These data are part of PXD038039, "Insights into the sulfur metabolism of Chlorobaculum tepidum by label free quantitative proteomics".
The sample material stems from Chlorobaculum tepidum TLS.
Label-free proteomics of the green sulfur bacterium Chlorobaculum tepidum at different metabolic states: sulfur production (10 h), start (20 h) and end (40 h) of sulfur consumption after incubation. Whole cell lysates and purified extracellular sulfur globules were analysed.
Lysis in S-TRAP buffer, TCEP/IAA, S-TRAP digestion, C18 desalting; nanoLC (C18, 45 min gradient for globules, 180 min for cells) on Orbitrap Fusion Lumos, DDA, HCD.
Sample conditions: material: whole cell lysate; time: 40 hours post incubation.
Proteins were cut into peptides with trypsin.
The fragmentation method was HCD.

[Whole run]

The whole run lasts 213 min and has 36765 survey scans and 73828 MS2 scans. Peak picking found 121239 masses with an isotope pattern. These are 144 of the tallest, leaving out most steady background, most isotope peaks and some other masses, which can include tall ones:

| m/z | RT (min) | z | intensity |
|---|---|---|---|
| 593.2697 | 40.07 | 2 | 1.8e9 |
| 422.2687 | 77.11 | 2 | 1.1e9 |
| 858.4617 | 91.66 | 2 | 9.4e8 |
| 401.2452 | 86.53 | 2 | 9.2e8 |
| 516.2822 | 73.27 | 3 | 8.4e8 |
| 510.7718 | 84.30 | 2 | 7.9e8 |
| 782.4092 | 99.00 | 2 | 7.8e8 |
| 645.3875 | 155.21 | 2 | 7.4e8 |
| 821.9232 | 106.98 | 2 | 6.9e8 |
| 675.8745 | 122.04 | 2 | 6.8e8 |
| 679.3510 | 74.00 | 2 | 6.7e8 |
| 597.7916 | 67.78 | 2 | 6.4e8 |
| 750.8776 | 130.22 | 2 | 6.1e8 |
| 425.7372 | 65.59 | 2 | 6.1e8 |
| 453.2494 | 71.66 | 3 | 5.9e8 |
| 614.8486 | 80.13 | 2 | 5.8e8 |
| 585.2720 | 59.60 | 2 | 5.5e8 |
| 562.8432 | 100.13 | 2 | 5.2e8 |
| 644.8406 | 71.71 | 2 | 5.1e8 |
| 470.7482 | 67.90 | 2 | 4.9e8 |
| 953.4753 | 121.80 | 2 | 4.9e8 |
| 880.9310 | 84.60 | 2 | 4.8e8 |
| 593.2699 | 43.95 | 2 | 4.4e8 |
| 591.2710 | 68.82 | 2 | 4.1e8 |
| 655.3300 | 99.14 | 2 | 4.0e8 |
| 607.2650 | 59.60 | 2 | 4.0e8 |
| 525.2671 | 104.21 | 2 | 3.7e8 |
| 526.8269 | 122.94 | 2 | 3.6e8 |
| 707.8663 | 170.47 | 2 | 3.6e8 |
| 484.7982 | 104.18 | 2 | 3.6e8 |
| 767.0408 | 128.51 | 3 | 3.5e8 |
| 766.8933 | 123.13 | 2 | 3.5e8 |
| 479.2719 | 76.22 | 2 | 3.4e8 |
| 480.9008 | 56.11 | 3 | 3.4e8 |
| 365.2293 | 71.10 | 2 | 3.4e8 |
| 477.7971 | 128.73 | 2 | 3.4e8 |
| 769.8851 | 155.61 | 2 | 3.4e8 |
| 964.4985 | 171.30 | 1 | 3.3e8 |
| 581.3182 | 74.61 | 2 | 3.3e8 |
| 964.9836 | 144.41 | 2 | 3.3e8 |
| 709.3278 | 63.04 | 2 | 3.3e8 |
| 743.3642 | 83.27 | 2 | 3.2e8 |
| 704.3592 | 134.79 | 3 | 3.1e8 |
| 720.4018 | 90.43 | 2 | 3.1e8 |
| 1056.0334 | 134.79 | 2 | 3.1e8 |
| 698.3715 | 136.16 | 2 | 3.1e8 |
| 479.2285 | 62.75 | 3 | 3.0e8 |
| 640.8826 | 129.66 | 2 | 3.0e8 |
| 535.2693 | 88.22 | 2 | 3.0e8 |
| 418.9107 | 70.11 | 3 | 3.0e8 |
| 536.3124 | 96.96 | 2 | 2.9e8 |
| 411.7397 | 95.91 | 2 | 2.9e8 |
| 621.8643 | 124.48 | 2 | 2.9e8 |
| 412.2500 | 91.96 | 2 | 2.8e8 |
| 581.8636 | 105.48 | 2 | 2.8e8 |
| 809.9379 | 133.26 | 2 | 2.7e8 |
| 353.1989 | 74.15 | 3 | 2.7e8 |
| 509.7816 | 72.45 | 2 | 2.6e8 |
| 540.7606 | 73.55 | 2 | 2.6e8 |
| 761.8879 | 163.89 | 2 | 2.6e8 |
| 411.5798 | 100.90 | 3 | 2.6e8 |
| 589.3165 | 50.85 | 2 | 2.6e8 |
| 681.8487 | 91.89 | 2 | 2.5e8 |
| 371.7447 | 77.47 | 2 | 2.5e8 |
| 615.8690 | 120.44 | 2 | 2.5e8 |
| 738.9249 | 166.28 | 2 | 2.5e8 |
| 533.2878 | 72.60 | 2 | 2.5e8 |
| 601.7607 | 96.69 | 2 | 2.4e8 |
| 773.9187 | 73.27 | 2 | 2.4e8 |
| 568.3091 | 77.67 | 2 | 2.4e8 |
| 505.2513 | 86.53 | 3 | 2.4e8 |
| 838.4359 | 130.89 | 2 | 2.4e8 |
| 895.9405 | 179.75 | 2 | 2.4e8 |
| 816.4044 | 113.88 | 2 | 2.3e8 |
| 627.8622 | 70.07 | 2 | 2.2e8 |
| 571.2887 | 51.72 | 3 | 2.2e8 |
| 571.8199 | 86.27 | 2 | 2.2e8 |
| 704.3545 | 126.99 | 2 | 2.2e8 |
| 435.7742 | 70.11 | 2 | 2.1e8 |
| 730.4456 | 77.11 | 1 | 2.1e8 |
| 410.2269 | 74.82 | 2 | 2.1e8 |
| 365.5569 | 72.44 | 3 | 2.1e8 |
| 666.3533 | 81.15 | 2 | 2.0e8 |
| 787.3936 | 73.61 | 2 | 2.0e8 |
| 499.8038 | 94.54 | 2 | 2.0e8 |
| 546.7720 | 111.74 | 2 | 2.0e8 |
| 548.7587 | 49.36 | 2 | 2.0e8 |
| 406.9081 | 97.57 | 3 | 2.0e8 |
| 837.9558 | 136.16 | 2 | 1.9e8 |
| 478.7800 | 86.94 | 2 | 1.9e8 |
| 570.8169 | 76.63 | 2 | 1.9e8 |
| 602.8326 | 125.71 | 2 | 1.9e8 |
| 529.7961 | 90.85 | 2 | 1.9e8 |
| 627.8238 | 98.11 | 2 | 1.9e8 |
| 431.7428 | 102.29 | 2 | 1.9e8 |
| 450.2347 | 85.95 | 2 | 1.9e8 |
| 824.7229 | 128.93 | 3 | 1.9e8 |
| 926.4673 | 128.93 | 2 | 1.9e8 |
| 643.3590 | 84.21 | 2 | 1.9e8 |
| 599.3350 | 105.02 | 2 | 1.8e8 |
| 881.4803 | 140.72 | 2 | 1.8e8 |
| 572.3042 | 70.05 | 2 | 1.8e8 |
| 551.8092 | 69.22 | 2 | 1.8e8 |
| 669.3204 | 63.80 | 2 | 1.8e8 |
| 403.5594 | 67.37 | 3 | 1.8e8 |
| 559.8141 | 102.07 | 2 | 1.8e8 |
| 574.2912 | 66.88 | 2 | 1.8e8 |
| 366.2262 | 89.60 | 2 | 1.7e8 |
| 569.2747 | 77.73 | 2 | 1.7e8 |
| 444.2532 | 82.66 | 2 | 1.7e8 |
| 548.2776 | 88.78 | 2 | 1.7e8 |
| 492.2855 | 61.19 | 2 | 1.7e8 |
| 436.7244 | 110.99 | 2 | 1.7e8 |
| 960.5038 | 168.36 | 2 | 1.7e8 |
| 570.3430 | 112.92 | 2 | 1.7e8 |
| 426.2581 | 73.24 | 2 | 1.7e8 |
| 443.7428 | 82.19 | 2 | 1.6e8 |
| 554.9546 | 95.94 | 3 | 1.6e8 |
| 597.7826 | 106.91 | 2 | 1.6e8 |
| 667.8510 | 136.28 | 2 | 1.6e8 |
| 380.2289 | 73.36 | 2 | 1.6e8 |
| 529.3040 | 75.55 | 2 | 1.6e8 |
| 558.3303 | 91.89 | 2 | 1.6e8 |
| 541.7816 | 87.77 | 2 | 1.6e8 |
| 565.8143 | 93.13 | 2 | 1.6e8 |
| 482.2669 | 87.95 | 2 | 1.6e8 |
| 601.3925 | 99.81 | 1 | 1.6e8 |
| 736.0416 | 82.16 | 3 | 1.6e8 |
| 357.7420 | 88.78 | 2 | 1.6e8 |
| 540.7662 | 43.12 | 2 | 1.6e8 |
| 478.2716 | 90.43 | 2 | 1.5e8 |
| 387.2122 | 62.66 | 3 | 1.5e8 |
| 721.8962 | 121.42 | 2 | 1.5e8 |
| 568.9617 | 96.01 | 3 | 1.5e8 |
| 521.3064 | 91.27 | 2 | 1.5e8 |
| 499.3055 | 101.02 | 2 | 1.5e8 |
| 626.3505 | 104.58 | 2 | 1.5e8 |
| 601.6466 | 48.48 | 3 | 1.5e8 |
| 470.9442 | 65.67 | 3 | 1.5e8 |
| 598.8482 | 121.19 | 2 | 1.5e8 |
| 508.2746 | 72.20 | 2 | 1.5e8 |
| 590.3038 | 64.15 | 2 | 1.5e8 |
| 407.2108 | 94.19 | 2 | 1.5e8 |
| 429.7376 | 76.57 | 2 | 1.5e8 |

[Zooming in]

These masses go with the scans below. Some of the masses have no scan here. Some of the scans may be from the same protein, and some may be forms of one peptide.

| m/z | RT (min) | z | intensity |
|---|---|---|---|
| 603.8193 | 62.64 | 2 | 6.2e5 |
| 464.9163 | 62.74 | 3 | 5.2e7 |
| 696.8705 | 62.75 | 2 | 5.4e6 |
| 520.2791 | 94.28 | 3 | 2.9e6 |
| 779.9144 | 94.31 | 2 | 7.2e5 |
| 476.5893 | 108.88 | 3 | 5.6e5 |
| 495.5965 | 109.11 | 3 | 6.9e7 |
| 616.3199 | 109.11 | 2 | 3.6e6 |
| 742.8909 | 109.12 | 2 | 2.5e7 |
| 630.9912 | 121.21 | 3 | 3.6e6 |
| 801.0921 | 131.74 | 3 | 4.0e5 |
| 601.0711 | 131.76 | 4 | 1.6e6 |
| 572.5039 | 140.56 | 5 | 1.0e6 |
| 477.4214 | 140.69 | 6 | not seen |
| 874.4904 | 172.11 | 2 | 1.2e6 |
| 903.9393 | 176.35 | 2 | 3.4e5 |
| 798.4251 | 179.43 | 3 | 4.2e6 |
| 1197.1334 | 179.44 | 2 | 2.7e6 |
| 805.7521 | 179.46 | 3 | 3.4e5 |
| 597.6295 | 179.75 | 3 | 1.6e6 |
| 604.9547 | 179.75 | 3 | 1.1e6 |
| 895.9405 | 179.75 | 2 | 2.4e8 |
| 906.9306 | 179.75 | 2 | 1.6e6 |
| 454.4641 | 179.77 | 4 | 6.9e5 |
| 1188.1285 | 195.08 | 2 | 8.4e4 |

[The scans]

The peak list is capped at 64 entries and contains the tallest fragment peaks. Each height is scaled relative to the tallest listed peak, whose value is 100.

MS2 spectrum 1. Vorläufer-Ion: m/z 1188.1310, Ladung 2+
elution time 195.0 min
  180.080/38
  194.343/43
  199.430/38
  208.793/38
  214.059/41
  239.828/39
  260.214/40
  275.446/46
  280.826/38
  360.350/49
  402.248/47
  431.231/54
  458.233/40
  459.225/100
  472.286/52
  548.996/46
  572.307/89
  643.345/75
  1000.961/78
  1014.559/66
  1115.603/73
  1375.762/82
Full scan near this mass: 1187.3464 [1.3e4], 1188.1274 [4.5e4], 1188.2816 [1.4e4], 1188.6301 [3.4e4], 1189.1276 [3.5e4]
First choice: (-18.01)-EALYIADEIFLTGTAAEITPVR
Match probability: 35%
Source protein: Branched-chain-amino-acid aminotransferase (ilvE, Q8KC21), if the peptide is right
Peak identities: 431.231 [a(4)] | 459.225 [b(4)] | 472.286 [y(4)] | 572.307 [b(5)] | 643.345 [b(6)] | 1014.559 [y(10)] | 1115.603 [y(11)] | 1375.762 [y(13)]

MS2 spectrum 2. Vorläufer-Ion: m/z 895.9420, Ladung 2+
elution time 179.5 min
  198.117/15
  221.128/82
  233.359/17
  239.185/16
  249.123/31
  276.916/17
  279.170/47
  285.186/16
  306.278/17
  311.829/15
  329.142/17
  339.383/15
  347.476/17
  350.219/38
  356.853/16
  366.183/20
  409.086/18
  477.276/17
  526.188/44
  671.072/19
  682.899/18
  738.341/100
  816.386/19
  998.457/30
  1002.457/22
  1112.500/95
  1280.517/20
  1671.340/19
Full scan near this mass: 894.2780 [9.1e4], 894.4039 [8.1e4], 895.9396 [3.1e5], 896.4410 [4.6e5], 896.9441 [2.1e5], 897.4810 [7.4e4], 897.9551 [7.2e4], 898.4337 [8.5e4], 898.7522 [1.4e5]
First choice: IVHSGEDPYNWLTFI
Match probability: 90%
Source protein: Branched-chain-amino-acid aminotransferase (ilvE, Q8KC21)
Peak identities: 279.170 [y(2)] | 350.219 [b(3)] | 738.341 [b(7)] | 998.457 [b(9)] | 1112.500 [b(10)]

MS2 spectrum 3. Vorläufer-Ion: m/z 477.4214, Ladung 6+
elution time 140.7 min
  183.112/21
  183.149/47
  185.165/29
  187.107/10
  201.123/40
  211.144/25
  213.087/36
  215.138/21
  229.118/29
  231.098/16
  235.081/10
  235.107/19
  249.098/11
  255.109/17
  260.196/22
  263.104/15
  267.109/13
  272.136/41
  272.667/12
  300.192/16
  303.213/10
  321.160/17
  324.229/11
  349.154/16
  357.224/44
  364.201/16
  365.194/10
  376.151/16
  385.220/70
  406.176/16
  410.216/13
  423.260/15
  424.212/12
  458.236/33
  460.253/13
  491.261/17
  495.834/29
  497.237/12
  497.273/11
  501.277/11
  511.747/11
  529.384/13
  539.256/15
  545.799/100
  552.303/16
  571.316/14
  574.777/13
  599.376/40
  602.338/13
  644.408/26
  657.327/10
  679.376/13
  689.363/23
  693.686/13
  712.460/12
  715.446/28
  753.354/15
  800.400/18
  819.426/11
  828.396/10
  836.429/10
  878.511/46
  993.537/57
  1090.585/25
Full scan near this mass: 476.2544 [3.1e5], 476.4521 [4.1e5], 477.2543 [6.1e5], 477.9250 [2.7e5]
First choice: SVDRIPIGNEHRGPVTEALQHEYLK at M+1
Match probability: 90%
Source protein: Branched-chain-amino-acid aminotransferase (ilvE, Q8KC21)
Peak identities: 187.107 [b(2)] | 260.196 [y(2)] | 423.260 [y(3)] | 458.236 [b(4)] | 501.277 [y(8) 2+] | 552.303 [y(4)] | 571.316 [b(5)] | 689.363 [y(5)] | 800.400 [y(6)-NH3]

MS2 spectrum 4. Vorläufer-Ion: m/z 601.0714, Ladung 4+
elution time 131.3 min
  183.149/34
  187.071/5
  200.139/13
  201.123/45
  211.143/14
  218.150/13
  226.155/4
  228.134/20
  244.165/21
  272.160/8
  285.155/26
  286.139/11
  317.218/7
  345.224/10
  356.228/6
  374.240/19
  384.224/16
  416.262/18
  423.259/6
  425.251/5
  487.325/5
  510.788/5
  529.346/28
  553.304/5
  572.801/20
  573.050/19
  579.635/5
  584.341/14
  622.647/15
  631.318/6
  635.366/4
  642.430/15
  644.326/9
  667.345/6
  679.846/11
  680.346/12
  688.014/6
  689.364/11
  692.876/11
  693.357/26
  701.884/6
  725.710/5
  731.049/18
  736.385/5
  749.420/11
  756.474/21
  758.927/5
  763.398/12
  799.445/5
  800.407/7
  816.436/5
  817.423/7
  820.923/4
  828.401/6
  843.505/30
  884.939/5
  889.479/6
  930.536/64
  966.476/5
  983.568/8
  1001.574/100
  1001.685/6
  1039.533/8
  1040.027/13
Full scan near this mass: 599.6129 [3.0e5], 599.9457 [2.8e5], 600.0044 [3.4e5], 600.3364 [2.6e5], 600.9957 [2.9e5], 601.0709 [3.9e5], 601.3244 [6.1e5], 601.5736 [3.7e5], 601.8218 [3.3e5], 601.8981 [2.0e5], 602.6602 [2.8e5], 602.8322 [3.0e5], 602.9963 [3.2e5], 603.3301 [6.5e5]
First choice: IPIGNEHRGPVTEALQHEYLK
Match probability: 90%
Source protein: Branched-chain-amino-acid aminotransferase (ilvE, Q8KC21)
Peak identities: 183.149 [a(2)] | 211.143 [b(2)] | 423.259 [y(3)] | 572.801 [y(20) 4+] | 573.050 [y(20) 4+ iso1] | 689.364 [y(5)] | 693.357 [y(18) 3+] | 731.049 [y(19) 3+] | 736.385 [b(14) 2+] | 763.398 [y(20) 3+] | 800.407 [y(6)-NH3] | 817.423 [y(6)] | 889.479 [y(15) 2+] | 1039.533 [y(18) 2+] | 1040.027 [y(18) 2+ iso1]

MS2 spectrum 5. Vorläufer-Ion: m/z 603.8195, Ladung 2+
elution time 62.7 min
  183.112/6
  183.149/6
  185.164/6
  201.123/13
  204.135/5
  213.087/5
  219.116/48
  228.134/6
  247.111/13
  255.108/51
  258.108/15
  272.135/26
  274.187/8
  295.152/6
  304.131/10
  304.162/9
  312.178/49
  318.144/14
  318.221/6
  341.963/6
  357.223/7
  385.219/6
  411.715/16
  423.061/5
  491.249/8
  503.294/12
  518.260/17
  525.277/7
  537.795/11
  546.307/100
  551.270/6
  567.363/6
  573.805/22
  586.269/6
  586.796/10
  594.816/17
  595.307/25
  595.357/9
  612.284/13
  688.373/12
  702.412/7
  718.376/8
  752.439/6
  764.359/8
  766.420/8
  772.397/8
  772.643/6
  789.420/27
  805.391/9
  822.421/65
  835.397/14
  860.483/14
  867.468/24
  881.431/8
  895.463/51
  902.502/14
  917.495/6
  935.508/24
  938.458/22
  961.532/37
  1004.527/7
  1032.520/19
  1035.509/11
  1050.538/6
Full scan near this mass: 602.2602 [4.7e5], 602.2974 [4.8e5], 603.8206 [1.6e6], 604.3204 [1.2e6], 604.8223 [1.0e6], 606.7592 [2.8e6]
First choice: DRIPIGNEHR
Match probability: 99%
Source protein: Branched-chain-amino-acid aminotransferase (ilvE, Q8KC21)
Peak identities: 255.108 [b(2)-NH3] | 272.135 [b(2)] | 295.152 [y(2)-NH3] | 312.178 [y(2)] | 357.223 [a(3)] | 385.219 [b(3)] | 411.715 [y(7) 2+] | 537.795 [y(9)-NH3 2+] | 546.307 [y(9) 2+] | 567.363 [a(5)] | 594.816 [precursor-H2O 2+] | 595.307 [precursor-NH3 2+] | 595.357 [b(5)] | 612.284 [y(5)] | 766.420 [b(7)] | 805.391 [y(7)-NH3] | 822.421 [y(7)] | 867.468 [a(8)] | 895.463 [b(8)] | 917.495 [y(8)-H2O] | 935.508 [y(8)] | 1004.527 [a(9)] | 1032.520 [b(9)]

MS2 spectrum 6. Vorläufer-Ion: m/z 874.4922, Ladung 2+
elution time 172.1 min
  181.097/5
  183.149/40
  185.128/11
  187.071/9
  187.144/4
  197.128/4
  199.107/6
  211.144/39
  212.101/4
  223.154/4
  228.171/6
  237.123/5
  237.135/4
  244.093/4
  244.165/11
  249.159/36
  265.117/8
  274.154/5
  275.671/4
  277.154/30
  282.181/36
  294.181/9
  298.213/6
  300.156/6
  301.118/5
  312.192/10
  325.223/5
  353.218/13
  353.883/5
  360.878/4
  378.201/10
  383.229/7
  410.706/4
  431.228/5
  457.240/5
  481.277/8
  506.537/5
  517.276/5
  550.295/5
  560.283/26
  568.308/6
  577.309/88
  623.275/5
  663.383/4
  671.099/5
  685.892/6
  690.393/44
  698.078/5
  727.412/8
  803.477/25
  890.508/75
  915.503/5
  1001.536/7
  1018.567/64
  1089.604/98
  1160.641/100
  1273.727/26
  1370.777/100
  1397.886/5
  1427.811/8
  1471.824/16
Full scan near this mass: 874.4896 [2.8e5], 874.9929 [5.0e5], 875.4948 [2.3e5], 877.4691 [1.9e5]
First choice: IYTPLAAQSILPGFTR
Match probability: 99%
Source protein: Branched-chain-amino-acid aminotransferase (ilvE, Q8KC21)
Peak identities: 181.097 [internal TP-H2O] | 183.149 [internal PL-CO] | 185.128 [internal LA] | 199.107 [internal TP] | 211.144 [internal PL] | 237.123 [internal YT-CO] | 249.159 [a(2)] | 265.117 [internal YT] | 277.154 [b(2)] | 282.181 [internal PLA] | 294.181 [internal TPL-H2O] | 312.192 [internal TPL] | 353.218 [internal PLAA] | 378.201 [b(3)] | 383.229 [internal TPLA] | 457.240 [b(4)-H2O] | 481.277 [internal PLAAQ] | 560.283 [y(5)-NH3] | 568.308 [internal PLAAQS] | 577.309 [y(5)] | 685.892 [y(13) 2+] | 690.393 [y(6)] | 727.412 [y(14)-H2O 2+] | 803.477 [y(7)] | 890.508 [y(8)] | 1001.536 [y(9)-NH3] | 1018.567 [y(9)] | 1089.604 [y(10)] | 1160.641 [y(11)] | 1273.727 [y(12)] | 1370.777 [y(13)] | 1471.824 [y(14)]

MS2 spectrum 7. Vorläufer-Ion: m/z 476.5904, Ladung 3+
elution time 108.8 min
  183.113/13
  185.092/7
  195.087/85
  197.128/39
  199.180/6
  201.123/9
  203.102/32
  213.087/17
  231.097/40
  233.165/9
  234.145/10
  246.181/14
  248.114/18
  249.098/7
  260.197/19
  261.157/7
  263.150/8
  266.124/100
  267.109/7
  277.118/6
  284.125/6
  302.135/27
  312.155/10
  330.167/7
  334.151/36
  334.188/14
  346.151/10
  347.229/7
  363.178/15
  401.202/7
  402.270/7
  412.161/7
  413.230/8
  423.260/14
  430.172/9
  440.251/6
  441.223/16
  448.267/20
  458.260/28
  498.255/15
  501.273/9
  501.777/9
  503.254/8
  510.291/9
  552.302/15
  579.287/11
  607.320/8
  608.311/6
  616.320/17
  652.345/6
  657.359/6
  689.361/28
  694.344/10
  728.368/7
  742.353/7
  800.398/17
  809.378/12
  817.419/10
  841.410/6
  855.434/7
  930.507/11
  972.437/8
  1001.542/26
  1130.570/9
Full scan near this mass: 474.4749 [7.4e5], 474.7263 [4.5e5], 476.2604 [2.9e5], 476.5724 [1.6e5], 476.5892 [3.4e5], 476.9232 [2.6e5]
Relative to scan 4, this peptide measures about 973.51 Da lighter. The peaks in common include scan 4's y(3), y(5) and y(6).
First choice: PVTEALQHEYLK
Match probability: 99%
Source protein: Branched-chain-amino-acid aminotransferase (ilvE, Q8KC21)
Peak identities: 197.128 [b(2)] | 260.197 [y(2)] | 284.125 [internal TEA-H2O] | 302.135 [internal TEA] | 312.155 [internal VTE-H2O] | 330.167 [internal VTE] | 401.202 [internal VTEA] | 412.161 [internal HEY-H2O] | 423.260 [y(3)] | 430.172 [internal HEY] | 498.255 [b(5)] | 501.273 [y(8) 2+] | 501.777 [y(8) 2+ iso1] | 503.254 [b(9) 2+] | 552.302 [y(4)] | 616.320 [y(10) 2+] | 689.361 [y(5)] | 800.398 [y(6)-NH3] | 817.419 [y(6)] | 930.507 [y(7)] | 1001.542 [y(8)]

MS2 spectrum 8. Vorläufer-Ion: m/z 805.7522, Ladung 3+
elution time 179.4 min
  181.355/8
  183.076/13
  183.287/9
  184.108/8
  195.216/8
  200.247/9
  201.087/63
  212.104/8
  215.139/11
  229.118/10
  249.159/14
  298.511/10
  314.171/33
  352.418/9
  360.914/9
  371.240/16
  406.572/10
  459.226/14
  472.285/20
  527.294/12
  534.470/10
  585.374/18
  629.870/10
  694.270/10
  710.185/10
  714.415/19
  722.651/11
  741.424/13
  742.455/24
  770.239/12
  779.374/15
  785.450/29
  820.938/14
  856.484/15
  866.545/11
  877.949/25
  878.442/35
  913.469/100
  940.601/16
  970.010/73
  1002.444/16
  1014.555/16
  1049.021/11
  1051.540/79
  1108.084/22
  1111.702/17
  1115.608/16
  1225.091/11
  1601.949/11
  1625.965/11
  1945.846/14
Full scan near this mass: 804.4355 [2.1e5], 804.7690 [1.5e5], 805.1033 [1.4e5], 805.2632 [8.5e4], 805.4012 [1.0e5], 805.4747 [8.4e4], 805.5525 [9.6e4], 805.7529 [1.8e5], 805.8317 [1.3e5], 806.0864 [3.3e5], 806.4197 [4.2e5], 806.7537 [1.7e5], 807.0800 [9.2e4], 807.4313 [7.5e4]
First choice: EALYIADEIFLTGTAAEITPVR with a sodium ion in place of a proton (+21.982 Da); the site is not settled
Match probability: 90%
Source protein: Branched-chain-amino-acid aminotransferase (ilvE, Q8KC21)
Peak identities: 183.076 [b(2)-H2O] | 201.087 [b(2)] | 215.139 [internal LT] | 314.171 [b(3)] | 371.240 [y(3)] | 459.226 [b(4)-H2O] | 472.285 [y(4)] | 585.374 [y(5)] | 714.415 [y(6)] | 785.450 [y(7)] | 856.484 [y(8)] | 877.949 [y(16) 2+] | 913.469 [y(17) 2+] | 970.010 [y(18) 2+] | 1014.555 [y(10)] | 1051.540 [y(19) 2+] | 1108.084 [y(20) 2+] | 1115.608 [y(11)]

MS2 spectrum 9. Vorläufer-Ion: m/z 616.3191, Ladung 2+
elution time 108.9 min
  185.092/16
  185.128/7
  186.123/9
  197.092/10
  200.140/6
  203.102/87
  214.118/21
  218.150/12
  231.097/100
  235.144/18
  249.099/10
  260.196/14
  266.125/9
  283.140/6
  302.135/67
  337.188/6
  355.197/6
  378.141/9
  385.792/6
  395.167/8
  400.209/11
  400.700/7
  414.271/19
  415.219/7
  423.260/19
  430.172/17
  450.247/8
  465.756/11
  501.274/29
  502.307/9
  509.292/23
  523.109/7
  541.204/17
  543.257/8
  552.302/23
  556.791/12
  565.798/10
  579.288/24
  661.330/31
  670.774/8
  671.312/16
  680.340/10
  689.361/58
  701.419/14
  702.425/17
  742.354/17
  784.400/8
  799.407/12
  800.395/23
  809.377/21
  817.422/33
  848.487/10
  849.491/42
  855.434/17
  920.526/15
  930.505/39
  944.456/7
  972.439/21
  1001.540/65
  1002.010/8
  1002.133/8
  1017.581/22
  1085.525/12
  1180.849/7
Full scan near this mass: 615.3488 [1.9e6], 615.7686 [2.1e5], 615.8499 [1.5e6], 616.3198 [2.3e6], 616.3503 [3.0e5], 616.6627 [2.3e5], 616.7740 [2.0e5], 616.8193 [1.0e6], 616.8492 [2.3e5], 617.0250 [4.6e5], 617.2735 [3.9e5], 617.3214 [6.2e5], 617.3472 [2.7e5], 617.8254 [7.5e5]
Compared with scan 7, this peptide measures about 196.13 Da lighter. The peaks in common include scan 7's y(2), y(3), y(4), y(5), y(6), y(7), y(8) and y(8) 2+. Shifted by that mass: that scan's b(5) to 302.135 (b(3) here).
First choice: TEALQHEYLK
Match probability: 99%
Source protein: Branched-chain-amino-acid aminotransferase (ilvE, Q8KC21)
Peak identities: 185.128 [internal AL] | 203.102 [a(2)] | 231.097 [b(2)] | 260.196 [y(2)] | 266.125 [internal QH] | 302.135 [b(3)] | 395.167 [internal QHE] | 400.209 [y(6)-H2O 2+] | 400.700 [y(6)-NH3 2+] | 415.219 [b(4)] | 423.260 [y(3)] | 430.172 [internal HEY] | 450.247 [internal ALQH] | 465.756 [y(7) 2+] | 501.274 [y(8) 2+] | 543.257 [internal HEYL] | 552.302 [y(4)] | 556.791 [y(9)-H2O 2+] | 565.798 [y(9) 2+] | 680.340 [b(6)] | 689.361 [y(5)] | 799.407 [y(6)-H2O] | 800.395 [y(6)-NH3] | 809.377 [b(7)] | 817.422 [y(6)] | 930.505 [y(7)] | 972.439 [b(8)] | 1001.540 [y(8)] | 1085.525 [b(9)]

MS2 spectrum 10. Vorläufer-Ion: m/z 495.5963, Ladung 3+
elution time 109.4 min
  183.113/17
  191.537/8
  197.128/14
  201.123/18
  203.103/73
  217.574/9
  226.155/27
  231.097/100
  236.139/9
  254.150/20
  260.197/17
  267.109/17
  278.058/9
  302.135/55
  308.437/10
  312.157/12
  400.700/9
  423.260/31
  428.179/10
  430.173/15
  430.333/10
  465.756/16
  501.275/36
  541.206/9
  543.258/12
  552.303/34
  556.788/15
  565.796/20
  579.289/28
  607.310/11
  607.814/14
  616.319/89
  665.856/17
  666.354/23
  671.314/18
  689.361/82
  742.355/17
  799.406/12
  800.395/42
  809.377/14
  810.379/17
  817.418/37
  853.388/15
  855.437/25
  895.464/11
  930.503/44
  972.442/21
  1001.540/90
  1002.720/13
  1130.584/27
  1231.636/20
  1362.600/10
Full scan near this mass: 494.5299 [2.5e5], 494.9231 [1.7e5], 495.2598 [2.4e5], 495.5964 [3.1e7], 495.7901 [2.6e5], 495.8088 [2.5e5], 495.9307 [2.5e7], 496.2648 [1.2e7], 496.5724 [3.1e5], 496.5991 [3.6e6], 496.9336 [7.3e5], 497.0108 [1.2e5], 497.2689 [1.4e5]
Against scan 7, the neutral mass is about 57.02 Da heavier. Shared peaks include that scan's y(3), y(4), y(5), y(6), y(7), y(8), y(8) 2+ and y(10) 2+. Moved by the same mass: that scan's b(2) to 254.150 (b(3) here).
First choice: GPVTEALQHEYLK
Match probability: 99%
Source protein: Branched-chain-amino-acid aminotransferase (ilvE, Q8KC21)
Peak identities: 183.113 [internal VT-H2O] | 197.128 [internal PV] | 201.123 [internal VT] | 203.103 [internal TE-CO] | 226.155 [a(3)] | 231.097 [internal TE] | 236.139 [b(3)-H2O] | 254.150 [b(3)] | 260.197 [y(2)] | 267.109 [internal HE] | 302.135 [internal TEA] | 400.700 [y(6)-NH3 2+] | 423.260 [y(3)] | 430.173 [internal HEY] | 465.756 [y(7) 2+] | 501.275 [y(8) 2+] | 543.258 [internal HEYL] | 552.303 [y(4)] | 556.788 [y(9)-H2O 2+] | 565.796 [y(9) 2+] | 607.310 [y(10)-H2O 2+] | 607.814 [y(10)-H2O 2+ iso1] | 616.319 [y(10) 2+] | 665.856 [y(11) 2+] | 666.354 [y(11) 2+ iso1] | 689.361 [y(5)] | 799.406 [y(6)-H2O] | 800.395 [y(6)-NH3] | 817.418 [y(6)] | 930.503 [y(7)] | 1001.540 [y(8)] | 1130.584 [y(9)] | 1231.636 [y(10)]

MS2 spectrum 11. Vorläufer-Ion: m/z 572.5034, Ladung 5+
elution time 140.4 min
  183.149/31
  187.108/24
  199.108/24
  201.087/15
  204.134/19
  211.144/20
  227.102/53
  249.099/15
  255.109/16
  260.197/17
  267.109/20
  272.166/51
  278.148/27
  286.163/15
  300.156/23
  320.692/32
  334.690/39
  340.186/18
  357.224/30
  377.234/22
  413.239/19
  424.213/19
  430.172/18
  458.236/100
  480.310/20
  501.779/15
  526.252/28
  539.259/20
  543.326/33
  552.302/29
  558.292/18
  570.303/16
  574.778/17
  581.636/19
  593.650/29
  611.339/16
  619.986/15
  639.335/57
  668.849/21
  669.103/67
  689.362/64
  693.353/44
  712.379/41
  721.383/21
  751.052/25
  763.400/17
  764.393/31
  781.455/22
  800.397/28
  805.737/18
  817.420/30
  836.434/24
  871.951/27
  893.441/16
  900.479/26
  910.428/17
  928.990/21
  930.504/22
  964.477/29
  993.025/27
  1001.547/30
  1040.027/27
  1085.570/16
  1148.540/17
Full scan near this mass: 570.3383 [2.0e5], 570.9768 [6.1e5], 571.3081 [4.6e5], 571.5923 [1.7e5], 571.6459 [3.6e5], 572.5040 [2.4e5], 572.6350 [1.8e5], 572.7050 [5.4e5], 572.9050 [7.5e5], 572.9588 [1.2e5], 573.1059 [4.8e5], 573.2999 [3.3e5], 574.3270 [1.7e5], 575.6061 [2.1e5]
Relative to scan 4, this peptide measures about 457.22 Da heavier. The peaks in common include scan 4's y(5), y(6), y(18) 3+ and y(20) 3+.
First choice: SVDRIPIGNEHRGPVTEALQHEYLK
Match probability: 90%
Source protein: Branched-chain-amino-acid aminotransferase (ilvE, Q8KC21)
Peak identities: 187.108 [b(2)] | 260.197 [y(2)] | 286.163 [b(5) 2+] | 334.690 [b(6) 2+] | 430.172 [internal HEY] | 458.236 [b(4)] | 552.302 [y(4)] | 611.339 [internal PVTEAL] | 619.986 [b(17) 3+] | 689.362 [y(5)] | 693.353 [y(18) 3+] | 763.400 [y(20) 3+] | 781.455 [b(7)] | 800.397 [y(6)-NH3] | 817.420 [y(6)] | 930.504 [y(7)] | 1001.547 [y(8)] | 1085.570 [b(20) 2+]

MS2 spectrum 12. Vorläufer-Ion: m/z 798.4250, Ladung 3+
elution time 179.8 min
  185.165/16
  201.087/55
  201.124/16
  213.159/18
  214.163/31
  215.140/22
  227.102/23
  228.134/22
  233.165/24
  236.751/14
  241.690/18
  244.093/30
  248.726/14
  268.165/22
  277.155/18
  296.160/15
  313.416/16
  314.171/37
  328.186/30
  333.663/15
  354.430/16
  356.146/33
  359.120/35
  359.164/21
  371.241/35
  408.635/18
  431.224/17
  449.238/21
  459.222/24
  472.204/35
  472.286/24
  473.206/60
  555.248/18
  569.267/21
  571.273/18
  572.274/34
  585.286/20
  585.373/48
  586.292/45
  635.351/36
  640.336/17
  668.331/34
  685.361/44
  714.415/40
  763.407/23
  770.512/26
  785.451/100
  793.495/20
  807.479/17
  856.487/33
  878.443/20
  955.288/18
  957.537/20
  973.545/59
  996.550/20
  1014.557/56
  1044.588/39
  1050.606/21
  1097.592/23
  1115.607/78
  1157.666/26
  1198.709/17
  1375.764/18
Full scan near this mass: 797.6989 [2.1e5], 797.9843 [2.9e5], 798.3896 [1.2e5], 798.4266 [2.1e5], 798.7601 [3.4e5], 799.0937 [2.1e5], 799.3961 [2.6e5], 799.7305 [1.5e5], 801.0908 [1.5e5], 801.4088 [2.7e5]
Compared with scan 8, this peptide measures about 21.98 Da lighter. Recurring here: that scan's y(3), y(4), y(5), y(6), y(7), y(8), y(10) and y(11).
First choice: EALYIADEIFLTGTAAEITPVR
Match probability: 99%
Source protein: Branched-chain-amino-acid aminotransferase (ilvE, Q8KC21)
Peak identities: 201.087 [b(2)] | 228.134 [y(4)-NH3 2+] | 296.160 [b(3)-H2O] | 314.171 [b(3)] | 371.241 [y(3)] | 459.222 [b(4)-H2O] | 472.286 [y(4)] | 585.373 [y(5)] | 714.415 [y(6)] | 785.451 [y(7)] | 856.487 [y(8)] | 957.537 [y(9)] | 996.550 [y(10)-H2O] | 1014.557 [y(10)] | 1097.592 [y(11)-H2O] | 1115.607 [y(11)] | 1375.764 [y(13)]

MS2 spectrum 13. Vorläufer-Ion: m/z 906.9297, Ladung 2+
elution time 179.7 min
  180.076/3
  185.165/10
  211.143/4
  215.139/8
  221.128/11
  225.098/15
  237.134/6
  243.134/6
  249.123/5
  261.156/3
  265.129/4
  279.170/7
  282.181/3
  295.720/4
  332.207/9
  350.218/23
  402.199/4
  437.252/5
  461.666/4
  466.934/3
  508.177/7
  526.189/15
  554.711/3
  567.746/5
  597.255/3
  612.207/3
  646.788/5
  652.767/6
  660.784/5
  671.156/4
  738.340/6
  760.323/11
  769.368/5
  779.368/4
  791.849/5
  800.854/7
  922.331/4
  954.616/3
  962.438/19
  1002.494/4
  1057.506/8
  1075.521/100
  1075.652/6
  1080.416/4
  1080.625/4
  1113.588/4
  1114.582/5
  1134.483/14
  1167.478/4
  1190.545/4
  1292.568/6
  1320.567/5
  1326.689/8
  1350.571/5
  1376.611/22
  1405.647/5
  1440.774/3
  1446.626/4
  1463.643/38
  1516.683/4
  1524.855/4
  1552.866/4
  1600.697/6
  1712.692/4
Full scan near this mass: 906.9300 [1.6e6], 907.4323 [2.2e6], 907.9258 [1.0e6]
Compared with scan 2, the neutral mass is about 21.98 Da heavier. Recurring here: scan 2's b(3) and y(2). Shifted by that mass: scan 2's b(7) to 760.323, b(10) to 1134.483.
First choice: IVHSGEDPYNWLTFI + a sodium ion in place of a proton (+21.982 Da) (site open)
Match probability: 90%
Source protein: Branched-chain-amino-acid aminotransferase (ilvE, Q8KC21)
Peak identities: 185.165 [a(2)] | 279.170 [y(2)] | 332.207 [b(3)-H2O] | 350.218 [b(3)] | 437.252 [b(4)] | 567.746 [b(10) 2+] | 660.784 [b(11) 2+] | 760.323 [b(7)] | 791.849 [y(13)-H2O 2+] | 800.854 [y(13) 2+] | 1134.483 [b(10)] | 1190.545 [y(9)] | 1292.568 [a(11)] | 1320.567 [b(11)] | 1376.611 [y(11)] | 1446.626 [y(12)-NH3] | 1463.643 [y(12)] | 1516.683 [b(13)-H2O] | 1600.697 [y(13)]

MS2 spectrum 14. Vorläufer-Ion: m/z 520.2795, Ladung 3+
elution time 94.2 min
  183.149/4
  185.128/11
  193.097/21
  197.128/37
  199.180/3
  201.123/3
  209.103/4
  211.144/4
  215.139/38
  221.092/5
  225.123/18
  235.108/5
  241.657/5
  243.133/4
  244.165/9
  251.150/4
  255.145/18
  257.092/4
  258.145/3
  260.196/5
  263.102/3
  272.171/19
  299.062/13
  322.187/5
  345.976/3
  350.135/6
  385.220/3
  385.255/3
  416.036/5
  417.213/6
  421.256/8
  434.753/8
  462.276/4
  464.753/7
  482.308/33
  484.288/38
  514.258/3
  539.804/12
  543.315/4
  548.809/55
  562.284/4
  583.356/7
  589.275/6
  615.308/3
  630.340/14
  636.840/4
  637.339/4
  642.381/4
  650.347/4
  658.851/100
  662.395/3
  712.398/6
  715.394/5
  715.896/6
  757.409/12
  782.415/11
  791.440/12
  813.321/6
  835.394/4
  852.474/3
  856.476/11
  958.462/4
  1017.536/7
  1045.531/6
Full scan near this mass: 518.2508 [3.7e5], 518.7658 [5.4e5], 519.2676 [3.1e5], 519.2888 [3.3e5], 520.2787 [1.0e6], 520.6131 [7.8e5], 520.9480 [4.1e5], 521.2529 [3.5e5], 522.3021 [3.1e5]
First choice: ELGYEVRETPIPR
Match probability: 99%
Source protein: Branched-chain-amino-acid aminotransferase (ilvE, Q8KC21)
Peak identities: 183.149 [internal PI-CO] | 193.097 [internal GY-CO] | 211.144 [internal PI] | 215.139 [a(2)] | 221.092 [internal GY] | 225.123 [b(2)-H2O] | 241.657 [y(4) 2+] | 243.133 [b(2)] | 255.145 [y(2)-NH3] | 272.171 [y(2)] | 350.135 [internal GYE] | 385.220 [internal EVR] | 385.255 [y(3)] | 434.753 [y(7) 2+] | 482.308 [y(4)] | 484.288 [y(8) 2+] | 539.804 [y(9)-H2O 2+] | 548.809 [y(9) 2+] | 583.356 [y(5)] | 630.340 [y(10) 2+] | 658.851 [y(11) 2+] | 712.398 [y(6)] | 715.394 [y(12) 2+] | 715.896 [y(12) 2+ iso1] | 958.462 [b(8)-H2O]
Apparently also in the isolation window: ALVDVVAEPK/2 at m/z 520.80, with 185.128 [b(2)] | 244.165 [y(2)] | 543.315 [y(5)] | 642.381 [y(6)] | 757.409 [y(7)] | 856.476 [y(8)]

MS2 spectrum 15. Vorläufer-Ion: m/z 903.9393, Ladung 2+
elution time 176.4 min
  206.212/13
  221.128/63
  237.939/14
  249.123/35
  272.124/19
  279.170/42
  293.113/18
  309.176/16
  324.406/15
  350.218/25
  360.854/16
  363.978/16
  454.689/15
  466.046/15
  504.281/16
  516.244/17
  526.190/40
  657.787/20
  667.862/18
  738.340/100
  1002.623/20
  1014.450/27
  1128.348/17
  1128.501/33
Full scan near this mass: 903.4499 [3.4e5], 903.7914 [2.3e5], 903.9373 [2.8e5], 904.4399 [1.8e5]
First choice: IVHSGEDP(+15.99)YNWLTFI
Match probability: 35%
Source protein: Branched-chain-amino-acid aminotransferase (ilvE, Q8KC21), if the peptide is right
Peak identities: 279.170 [y(2)] | 350.218 [b(3)] | 657.787 [b(11) 2+] | 738.340 [b(7)] | 1014.450 [b(9)] | 1128.501 [b(10)]

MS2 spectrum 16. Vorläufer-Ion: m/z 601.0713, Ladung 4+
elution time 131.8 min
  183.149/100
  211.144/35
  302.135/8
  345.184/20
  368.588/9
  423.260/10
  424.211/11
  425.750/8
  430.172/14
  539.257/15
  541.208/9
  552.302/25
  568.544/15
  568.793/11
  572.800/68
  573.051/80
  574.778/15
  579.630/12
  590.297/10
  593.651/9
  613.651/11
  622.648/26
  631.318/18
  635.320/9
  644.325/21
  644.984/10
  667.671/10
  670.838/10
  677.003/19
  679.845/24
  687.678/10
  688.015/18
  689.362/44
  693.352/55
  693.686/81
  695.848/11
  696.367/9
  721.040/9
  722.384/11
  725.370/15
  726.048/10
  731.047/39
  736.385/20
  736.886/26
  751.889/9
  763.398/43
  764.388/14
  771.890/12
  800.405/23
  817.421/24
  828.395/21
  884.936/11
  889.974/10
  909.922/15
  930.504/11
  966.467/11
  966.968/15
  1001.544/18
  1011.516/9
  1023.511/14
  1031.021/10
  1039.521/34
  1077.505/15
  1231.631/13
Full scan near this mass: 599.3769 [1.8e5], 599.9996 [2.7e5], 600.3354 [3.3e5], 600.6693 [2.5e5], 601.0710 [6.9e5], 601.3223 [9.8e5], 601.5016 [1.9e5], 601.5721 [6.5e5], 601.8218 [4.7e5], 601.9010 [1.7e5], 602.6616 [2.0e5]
The same precursor as scan 4. Recurring here: that scan's y(3), y(5), y(6), y(18) 2+, y(18) 3+, y(19) 3+, y(20) 3+ and y(20) 4+.
First choice: IPIGNEHRGPVTEALQHEYLK
Match probability: 99%
Source protein: Branched-chain-amino-acid aminotransferase (ilvE, Q8KC21)
Peak identities: 183.149 [a(2)] | 211.144 [b(2)] | 302.135 [internal TEA] | 345.184 [y(5) 2+] | 423.260 [y(3)] | 430.172 [internal HEY] | 552.302 [y(4)] | 572.800 [y(20) 4+] | 573.051 [y(20) 4+ iso1] | 689.362 [y(5)] | 693.352 [y(18) 3+] | 693.686 [y(18) 3+ iso1] | 731.047 [y(19) 3+] | 736.385 [b(14) 2+] | 736.886 [b(14) 2+ iso1] | 763.398 [y(20) 3+] | 817.421 [y(6)] | 930.504 [y(7)] | 1001.544 [y(8)] | 1039.521 [y(18) 2+] | 1231.631 [y(10)]

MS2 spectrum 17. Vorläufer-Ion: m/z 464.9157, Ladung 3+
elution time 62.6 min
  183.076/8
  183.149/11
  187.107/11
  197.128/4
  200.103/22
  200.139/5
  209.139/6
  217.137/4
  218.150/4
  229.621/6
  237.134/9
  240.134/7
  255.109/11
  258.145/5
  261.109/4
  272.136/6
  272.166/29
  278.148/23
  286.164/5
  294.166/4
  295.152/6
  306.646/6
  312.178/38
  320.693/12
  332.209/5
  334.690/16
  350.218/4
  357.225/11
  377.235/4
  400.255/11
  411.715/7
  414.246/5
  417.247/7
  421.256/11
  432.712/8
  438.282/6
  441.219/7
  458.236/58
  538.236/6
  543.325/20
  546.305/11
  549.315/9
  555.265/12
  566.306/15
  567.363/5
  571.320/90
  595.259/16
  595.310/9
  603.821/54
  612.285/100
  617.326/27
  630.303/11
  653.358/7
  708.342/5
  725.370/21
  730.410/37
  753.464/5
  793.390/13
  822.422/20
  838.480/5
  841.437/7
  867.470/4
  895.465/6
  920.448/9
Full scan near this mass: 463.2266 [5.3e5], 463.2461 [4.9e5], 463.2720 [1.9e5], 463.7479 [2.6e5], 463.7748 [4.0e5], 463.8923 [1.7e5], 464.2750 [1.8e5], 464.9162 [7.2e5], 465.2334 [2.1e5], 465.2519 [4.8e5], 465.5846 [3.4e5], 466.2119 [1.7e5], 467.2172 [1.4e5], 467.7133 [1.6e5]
Relative to scan 5, the neutral mass is about 186.10 Da heavier. The peaks in common include scan 5's y(2), y(5), y(7), y(7) 2+ and y(9) 2+. Moved by the same mass: that scan's b(2) to 458.236 (b(4) here), b(3) to 571.320 (b(5) here).
First choice: SVDRIPIGNEHR
Match probability: 99%
Source protein: Branched-chain-amino-acid aminotransferase (ilvE, Q8KC21)
Peak identities: 187.107 [b(2)] | 229.621 [b(4) 2+] | 272.136 [internal DR] | 286.164 [b(5) 2+] | 294.166 [y(2)-H2O] | 295.152 [y(2)-NH3] | 306.646 [y(5) 2+] | 312.178 [y(2)] | 334.690 [b(6) 2+] | 411.715 [y(7) 2+] | 441.219 [y(3)] | 458.236 [b(4)] | 538.236 [y(4)-NH3] | 543.325 [a(5)] | 546.305 [y(9) 2+] | 555.265 [y(4)] | 571.320 [b(5)] | 595.259 [y(5)-NH3] | 595.310 [y(10)-NH3 2+] | 603.821 [y(10) 2+] | 612.285 [y(5)] | 653.358 [y(11) 2+] | 708.342 [y(6)-NH3] | 725.370 [y(6)] | 822.422 [y(7)] | 838.480 [b(8)]

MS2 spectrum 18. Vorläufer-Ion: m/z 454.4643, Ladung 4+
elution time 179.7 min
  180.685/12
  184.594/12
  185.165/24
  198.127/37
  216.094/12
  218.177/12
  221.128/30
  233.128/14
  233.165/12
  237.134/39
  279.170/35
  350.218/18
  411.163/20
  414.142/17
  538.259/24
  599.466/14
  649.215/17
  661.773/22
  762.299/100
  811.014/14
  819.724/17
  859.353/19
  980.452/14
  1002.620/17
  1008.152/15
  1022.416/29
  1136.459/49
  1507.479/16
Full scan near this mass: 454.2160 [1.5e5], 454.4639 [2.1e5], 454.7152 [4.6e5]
Compared with scan 2, the neutral mass is about 23.96 Da heavier. Recurring here: scan 2's b(3) and y(2). Moved by the same mass: scan 2's b(7) to 762.299, b(9) to 1022.416, b(10) to 1136.459.
First choice: IVHSGEDPYNWLTFI, carrying an aluminium ion in place of three protons (+23.958 Da) at an undetermined site
Match probability: 90%
Source protein: Branched-chain-amino-acid aminotransferase (ilvE, Q8KC21)
Peak identities: 185.165 [a(2)] | 237.134 [internal VH] | 279.170 [y(2)] | 350.218 [b(3)] | 661.773 [b(11) 2+] | 762.299 [b(7)] | 859.353 [b(8)] | 1022.416 [b(9)] | 1136.459 [b(10)]

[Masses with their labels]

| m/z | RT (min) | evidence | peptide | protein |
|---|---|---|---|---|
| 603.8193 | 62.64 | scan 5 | DRIPIGNEHR | ilvE |
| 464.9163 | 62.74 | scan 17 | SVDRIPIGNEHR | ilvE |
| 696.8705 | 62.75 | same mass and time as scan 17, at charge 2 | SVDRIPIGNEHR | ilvE |
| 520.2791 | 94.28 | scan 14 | ELGYEVRETPIPR | ilvE |
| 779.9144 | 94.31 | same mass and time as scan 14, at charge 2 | ELGYEVRETPIPR | ilvE |
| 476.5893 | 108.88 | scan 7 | PVTEALQHEYLK | ilvE |
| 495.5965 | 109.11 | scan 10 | GPVTEALQHEYLK | ilvE |
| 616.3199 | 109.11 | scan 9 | TEALQHEYLK | ilvE |
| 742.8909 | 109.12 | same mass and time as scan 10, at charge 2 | GPVTEALQHEYLK | ilvE |
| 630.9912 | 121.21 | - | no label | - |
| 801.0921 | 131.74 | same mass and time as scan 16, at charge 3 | IPIGNEHRGPVTEALQHEYLK | ilvE |
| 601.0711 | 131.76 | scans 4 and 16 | IPIGNEHRGPVTEALQHEYLK | ilvE |
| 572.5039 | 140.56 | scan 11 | SVDRIPIGNEHRGPVTEALQHEYLK | ilvE |
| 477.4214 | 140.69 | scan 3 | SVDRIPIGNEHRGPVTEALQHEYLK at M+1 | ilvE |
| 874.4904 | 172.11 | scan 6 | IYTPLAAQSILPGFTR | ilvE |
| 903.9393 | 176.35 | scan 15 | IVHSGEDP(+15.99)YNWLTFI (only a guess) | ilvE, if the peptide is right |
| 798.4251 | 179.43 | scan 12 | EALYIADEIFLTGTAAEITPVR | ilvE |
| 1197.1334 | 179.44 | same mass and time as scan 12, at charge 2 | EALYIADEIFLTGTAAEITPVR | ilvE |
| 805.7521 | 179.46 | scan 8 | EALYIADEIFLTGTAAEITPVR and a sodium ion in place of a proton (+21.982 Da), position not fixed by the fragments | ilvE |
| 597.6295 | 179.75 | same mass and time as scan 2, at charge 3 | IVHSGEDPYNWLTFI | ilvE |
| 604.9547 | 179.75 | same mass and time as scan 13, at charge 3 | IVHSGEDPYNWLTFI with a sodium ion in place of a proton (+21.982 Da) (unlocalised) | ilvE |
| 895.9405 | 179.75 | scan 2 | IVHSGEDPYNWLTFI | ilvE |
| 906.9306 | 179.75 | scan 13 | IVHSGEDPYNWLTFI, carrying a sodium ion in place of a proton (+21.982 Da) at an undetermined site | ilvE |
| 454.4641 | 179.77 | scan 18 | IVHSGEDPYNWLTFI, carrying an aluminium ion in place of three protons (+23.958 Da) at an undetermined site | ilvE |
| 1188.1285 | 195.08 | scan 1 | (-18.01)-EALYIADEIFLTGTAAEITPVR (only a guess) | ilvE, if the peptide is right |

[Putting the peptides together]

- Scans 2, 3, 4, 5, 6, 7, 8, 9, 10, 11, 12, 13, 14, 16, 17 and 18: 11 peptides of Branched-chain-amino-acid aminotransferase (ilvE, Q8KC21). These scans cover residues 205-220 and 229-303 of its 303 residues. Scans 1 and 15 may belong here too.